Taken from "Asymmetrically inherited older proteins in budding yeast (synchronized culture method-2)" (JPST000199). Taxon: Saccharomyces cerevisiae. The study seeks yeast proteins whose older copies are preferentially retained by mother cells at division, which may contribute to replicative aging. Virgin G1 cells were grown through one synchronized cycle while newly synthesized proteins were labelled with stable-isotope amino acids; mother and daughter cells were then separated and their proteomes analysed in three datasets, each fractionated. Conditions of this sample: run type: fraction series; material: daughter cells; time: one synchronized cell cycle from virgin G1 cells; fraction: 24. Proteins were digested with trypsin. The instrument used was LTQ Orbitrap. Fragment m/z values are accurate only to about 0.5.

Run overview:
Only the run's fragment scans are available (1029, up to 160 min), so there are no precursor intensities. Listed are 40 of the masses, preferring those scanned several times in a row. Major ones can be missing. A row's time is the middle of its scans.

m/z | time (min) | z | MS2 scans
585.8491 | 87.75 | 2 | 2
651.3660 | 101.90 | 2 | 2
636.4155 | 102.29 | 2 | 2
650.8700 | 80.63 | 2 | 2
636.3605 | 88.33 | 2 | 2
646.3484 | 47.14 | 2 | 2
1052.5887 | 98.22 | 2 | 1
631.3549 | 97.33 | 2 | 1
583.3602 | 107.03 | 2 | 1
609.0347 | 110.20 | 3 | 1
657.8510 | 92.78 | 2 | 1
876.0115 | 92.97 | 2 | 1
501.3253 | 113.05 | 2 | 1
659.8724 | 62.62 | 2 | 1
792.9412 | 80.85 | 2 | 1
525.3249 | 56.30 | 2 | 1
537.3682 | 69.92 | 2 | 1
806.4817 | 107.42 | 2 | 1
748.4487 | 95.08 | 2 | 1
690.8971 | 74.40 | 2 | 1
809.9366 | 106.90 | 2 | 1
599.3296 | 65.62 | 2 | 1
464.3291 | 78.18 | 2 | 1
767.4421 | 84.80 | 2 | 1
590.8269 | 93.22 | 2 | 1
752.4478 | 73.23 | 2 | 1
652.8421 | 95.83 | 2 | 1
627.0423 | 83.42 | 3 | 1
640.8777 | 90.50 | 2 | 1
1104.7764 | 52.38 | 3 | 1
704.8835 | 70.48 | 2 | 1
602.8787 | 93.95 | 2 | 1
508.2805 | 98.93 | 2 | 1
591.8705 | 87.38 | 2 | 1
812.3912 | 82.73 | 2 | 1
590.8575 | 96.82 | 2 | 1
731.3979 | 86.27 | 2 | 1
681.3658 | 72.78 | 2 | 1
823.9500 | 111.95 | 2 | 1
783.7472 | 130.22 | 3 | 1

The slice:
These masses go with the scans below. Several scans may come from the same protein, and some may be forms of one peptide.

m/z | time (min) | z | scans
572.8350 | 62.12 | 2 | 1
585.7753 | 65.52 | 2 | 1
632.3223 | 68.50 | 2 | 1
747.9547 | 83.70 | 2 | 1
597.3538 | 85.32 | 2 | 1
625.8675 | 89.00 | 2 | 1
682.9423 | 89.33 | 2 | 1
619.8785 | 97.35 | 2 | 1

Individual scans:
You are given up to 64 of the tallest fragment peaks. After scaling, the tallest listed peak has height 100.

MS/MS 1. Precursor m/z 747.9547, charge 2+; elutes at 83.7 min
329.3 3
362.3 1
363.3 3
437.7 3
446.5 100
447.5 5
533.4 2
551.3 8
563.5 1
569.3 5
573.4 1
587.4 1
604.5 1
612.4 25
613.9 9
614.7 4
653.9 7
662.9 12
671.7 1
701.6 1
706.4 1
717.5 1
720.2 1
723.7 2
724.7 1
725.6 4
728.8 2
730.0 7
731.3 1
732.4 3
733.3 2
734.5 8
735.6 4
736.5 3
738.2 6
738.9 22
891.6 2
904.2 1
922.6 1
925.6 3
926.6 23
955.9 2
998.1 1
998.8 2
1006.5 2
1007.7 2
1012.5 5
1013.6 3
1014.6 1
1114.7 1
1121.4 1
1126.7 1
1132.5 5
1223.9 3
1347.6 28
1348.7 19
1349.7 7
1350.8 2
Interpreted peaks:
y3 +PLK(+6): 363.3
y8: 926.6
y11 +PSI: 1223.9
y11²⁺: 612.4
y12²⁺ +T: 662.9
b6: 569.3
b11: 1132.5
y12-H2O²⁺: 653.9
b6-H2O: 551.3
precursor-H2O²⁺: 738.9
Peptide candidates:
1) VATPSIPQQPIPLK(+6) - 99%
From: EH domain-containing and endocytosis protein 1 (EDE1, P34216)

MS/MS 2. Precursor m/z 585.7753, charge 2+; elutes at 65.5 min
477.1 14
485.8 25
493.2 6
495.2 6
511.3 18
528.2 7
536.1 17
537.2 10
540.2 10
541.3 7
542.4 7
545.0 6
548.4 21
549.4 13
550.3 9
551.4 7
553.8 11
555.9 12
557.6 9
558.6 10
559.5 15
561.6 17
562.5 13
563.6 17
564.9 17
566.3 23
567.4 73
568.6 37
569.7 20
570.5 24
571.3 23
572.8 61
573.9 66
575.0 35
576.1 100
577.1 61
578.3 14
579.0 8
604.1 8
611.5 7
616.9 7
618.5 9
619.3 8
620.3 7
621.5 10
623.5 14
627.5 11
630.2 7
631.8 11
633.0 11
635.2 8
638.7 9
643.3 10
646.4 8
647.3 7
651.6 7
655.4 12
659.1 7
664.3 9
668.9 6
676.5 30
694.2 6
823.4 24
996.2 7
Interpreted peaks:
y5: 548.4
y7 +GA: 676.5
y8 +F: 823.4
b4: 495.2
b6 +GA: 623.5
Peptide candidates:
1) VTM(ox)FGAAC(cam)AAR - 99%
From: Aminopeptidase 2, mitochondrial (APE2, P32454)

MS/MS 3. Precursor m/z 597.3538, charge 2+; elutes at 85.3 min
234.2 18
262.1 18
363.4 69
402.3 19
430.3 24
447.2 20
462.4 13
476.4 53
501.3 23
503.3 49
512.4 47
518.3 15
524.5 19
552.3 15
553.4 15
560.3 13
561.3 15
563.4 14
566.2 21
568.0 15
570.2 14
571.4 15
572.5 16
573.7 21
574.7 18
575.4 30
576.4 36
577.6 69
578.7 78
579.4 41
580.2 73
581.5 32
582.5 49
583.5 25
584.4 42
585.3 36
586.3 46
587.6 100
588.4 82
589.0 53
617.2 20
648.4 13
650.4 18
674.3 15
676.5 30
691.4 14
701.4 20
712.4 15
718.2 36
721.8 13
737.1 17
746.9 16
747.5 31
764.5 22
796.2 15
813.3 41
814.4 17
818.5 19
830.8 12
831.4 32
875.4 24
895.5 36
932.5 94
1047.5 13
Interpreted peaks:
y3 +PLK(+6): 363.4
y4 +I: 476.4
y5 +T: 577.6
y6 +V: 676.5
y7 +A: 747.5
y8 +A: 818.5
y9 +G: 875.4
y10 +G: 932.5
b2 +NF: 262.1
b5 +GGA: 447.2
b6 +A: 518.3
b7 +V: 617.2
b8 +T: 718.2
b9 +I: 831.4
y5-NH3: 560.3
b5-NH3: 430.3
b6-NH3: 501.3
b8-NH3: 701.4
a2: 234.2
Peptide candidates:
1) NFGGAAVTIPLK(+6) - 99%
From: Pentafunctional AROM polypeptide (ARO1, P08566)

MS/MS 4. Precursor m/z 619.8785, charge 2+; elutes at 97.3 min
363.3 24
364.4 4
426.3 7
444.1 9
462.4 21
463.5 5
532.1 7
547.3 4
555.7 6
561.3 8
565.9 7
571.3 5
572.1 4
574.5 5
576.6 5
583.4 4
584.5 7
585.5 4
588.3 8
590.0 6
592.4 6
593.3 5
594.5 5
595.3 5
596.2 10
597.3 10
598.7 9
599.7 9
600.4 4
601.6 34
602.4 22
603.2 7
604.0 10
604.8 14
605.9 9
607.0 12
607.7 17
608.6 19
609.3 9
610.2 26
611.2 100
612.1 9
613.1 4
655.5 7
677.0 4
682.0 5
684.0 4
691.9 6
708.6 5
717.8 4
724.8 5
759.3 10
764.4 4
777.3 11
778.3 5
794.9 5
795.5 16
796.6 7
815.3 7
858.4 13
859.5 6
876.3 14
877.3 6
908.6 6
Interpreted peaks:
y3 +PLK(+6): 363.3
y4 +V: 462.4
y5 +V: 561.3
y6 +F: 708.6
y7 +S: 795.5
y8 +I: 908.6
b5: 444.1
b8 +SFV: 777.3
b9 +V: 876.3
b5-H2O: 426.3
b8-H2O: 759.3
b9-H2O: 858.4
precursor-H2O²⁺: 611.2
y3 isotope: 364.4
y4 isotope: 463.5
b8 isotope: 778.3
y7 isotope: 796.6
b9-H2O isotope: 859.5
b9 isotope: 877.3
Peptide candidates:
1) TGTAISFVVPLK(+6) - 99%
From: ATP-dependent RNA helicase DBP9 (DBP9, Q06218)

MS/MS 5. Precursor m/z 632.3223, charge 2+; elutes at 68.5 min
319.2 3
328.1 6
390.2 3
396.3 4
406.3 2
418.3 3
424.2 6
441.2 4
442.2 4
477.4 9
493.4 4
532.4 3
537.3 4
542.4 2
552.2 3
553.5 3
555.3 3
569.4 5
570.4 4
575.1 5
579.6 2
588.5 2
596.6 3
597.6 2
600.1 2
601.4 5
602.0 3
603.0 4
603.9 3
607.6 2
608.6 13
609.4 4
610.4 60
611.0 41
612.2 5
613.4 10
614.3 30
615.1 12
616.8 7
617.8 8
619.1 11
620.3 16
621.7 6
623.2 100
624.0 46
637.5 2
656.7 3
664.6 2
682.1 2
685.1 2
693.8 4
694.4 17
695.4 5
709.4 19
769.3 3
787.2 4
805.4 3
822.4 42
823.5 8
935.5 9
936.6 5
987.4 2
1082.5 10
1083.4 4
Interpreted peaks:
y3 +TNR: 390.2
y4 +S: 477.4
y5 +M: 608.6
y6 +T: 709.4
y7 +I: 822.4
y8 +I: 935.5
b5: 442.2
y7-NH3: 805.4
b5-H2O: 424.2
b6-H2O: 537.3
precursor-H2O²⁺: 623.2
y5 isotope: 609.4
y7 isotope: 823.5
y8 isotope: 936.6
Peptide candidates:
1) GPSSIITMSTNR - 99%
From: Splicing factor MUD2 (MUD2, P36084)

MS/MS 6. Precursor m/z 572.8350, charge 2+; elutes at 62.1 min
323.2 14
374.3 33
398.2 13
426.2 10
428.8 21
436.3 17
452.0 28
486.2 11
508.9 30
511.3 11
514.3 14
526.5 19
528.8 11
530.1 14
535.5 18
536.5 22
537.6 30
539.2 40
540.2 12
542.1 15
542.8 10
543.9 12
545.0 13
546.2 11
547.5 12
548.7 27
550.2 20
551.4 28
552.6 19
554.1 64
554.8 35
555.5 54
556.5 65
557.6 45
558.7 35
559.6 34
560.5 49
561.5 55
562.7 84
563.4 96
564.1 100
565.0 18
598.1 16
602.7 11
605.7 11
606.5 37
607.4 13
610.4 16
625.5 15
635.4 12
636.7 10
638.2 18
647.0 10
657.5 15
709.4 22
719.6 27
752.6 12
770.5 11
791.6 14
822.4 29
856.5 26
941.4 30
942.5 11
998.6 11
Interpreted peaks:
y3 +LGK(+6): 323.2
y4 +I: 436.3
y6 +AV: 606.5
y7 +I: 719.6
y8 +H: 856.5
y8²⁺: 428.8
y9²⁺ +C(cam): 508.9
y10²⁺ +G: 537.6
b4: 426.2
b5 +I: 539.2
b6 +A: 610.4
b7 +V: 709.4
b8 +I: 822.4
a4: 398.2
precursor-H2O²⁺: 564.1
b5 isotope: 540.2
y6 isotope: 607.4
Peptide candidates:
1) AGC(cam)HIAVILGK(+6) - 99%
From: Histidine--tRNA ligase, mitochondrial (HTS1, P07263)

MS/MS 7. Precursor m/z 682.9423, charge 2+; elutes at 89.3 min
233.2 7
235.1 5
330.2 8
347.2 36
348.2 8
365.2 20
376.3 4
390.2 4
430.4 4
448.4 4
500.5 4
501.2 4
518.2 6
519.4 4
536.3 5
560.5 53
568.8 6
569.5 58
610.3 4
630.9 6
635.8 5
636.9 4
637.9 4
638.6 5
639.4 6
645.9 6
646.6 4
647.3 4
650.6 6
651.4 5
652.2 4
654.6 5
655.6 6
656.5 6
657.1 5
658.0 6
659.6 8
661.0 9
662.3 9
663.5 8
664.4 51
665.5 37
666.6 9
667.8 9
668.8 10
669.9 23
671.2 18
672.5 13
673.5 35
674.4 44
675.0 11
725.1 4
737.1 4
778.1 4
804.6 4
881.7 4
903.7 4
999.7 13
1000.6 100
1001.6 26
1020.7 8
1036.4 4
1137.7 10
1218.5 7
Interpreted peaks:
y7: 804.6
y8 +V: 903.7
y9 +P: 1000.6
y10 +H: 1137.7
y10²⁺: 569.5
b3 +NIH: 365.2
y4-NH3: 448.4
y5-H2O: 560.5
b3-H2O: 347.2
precursor-H2O²⁺: 673.5
y9 isotope: 1001.6
Peptide candidates:
1) NIHPVIIIQALK(+6) - 50%
From: T-complex protein 1 subunit gamma (CCT3, P39077), if the peptide is right

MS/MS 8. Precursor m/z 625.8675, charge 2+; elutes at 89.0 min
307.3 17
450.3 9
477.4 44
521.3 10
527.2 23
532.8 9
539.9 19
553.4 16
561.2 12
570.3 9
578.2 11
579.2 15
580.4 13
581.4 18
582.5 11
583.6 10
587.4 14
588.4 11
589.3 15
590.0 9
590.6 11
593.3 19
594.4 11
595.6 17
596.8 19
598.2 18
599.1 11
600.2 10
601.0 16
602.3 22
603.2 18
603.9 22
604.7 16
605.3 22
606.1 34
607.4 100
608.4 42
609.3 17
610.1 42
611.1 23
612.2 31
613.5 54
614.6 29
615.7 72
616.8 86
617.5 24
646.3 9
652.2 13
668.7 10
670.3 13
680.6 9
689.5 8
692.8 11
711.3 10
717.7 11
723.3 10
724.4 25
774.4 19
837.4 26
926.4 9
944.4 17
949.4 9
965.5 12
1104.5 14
Interpreted peaks:
y6: 724.4
y7 +I: 837.4
y8 +Q: 965.5
y9²⁺ +I: 539.9
b5: 527.2
precursor-H2O²⁺: 616.8
Peptide candidates:
1) ATIQILQGIC(cam)K(+6) - 99%
From: DNA-directed RNA polymerase III subunit RPC1 (RPO31, P04051)

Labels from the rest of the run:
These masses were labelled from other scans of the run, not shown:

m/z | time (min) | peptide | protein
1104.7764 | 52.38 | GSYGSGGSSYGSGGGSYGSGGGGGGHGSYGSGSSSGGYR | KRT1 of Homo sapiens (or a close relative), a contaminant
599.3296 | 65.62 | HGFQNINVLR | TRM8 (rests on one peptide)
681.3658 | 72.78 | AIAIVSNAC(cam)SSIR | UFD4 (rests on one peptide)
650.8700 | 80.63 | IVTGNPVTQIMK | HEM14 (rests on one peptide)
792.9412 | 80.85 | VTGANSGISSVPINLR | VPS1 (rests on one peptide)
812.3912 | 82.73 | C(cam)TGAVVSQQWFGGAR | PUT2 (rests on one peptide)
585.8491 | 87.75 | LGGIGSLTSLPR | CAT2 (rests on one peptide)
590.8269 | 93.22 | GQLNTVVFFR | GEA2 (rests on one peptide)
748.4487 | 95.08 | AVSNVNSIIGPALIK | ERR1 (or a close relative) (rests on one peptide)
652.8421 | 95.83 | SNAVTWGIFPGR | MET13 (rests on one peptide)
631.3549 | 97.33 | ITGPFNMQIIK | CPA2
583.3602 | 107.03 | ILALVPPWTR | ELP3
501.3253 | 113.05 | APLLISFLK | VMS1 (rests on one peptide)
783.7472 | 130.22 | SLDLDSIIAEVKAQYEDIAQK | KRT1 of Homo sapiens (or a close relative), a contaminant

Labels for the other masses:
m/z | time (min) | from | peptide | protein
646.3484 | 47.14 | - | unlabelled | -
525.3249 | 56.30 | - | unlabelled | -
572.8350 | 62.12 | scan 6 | AGC(cam)HIAVILGK(+6) | HTS1
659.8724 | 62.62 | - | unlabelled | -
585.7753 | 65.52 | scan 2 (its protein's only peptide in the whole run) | VTM(ox)FGAAC(cam)AAR | APE2 (rests on one peptide)
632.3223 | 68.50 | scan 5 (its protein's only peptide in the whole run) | GPSSIITMSTNR | MUD2 (rests on one peptide)
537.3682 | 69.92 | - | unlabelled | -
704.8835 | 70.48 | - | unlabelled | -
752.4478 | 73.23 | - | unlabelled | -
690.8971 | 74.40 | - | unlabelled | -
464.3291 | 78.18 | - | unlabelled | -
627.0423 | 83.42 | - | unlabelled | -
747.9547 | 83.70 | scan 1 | VATPSIPQQPIPLK(+6) | EDE1
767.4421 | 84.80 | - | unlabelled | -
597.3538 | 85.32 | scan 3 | NFGGAAVTIPLK(+6) | ARO1
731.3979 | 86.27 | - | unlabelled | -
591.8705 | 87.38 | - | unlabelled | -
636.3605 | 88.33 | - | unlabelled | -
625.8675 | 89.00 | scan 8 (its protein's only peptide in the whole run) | ATIQILQGIC(cam)K(+6) | RPO31 (rests on one peptide)
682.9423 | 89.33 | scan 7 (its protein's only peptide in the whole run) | NIHPVIIIQALK(+6) (uncertain) | CCT3, if the peptide is right (rests on one peptide)
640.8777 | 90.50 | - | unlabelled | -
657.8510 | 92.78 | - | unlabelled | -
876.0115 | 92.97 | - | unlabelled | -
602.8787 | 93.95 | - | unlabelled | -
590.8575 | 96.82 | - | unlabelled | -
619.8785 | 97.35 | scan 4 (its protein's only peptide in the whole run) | TGTAISFVVPLK(+6) | DBP9 (rests on one peptide)
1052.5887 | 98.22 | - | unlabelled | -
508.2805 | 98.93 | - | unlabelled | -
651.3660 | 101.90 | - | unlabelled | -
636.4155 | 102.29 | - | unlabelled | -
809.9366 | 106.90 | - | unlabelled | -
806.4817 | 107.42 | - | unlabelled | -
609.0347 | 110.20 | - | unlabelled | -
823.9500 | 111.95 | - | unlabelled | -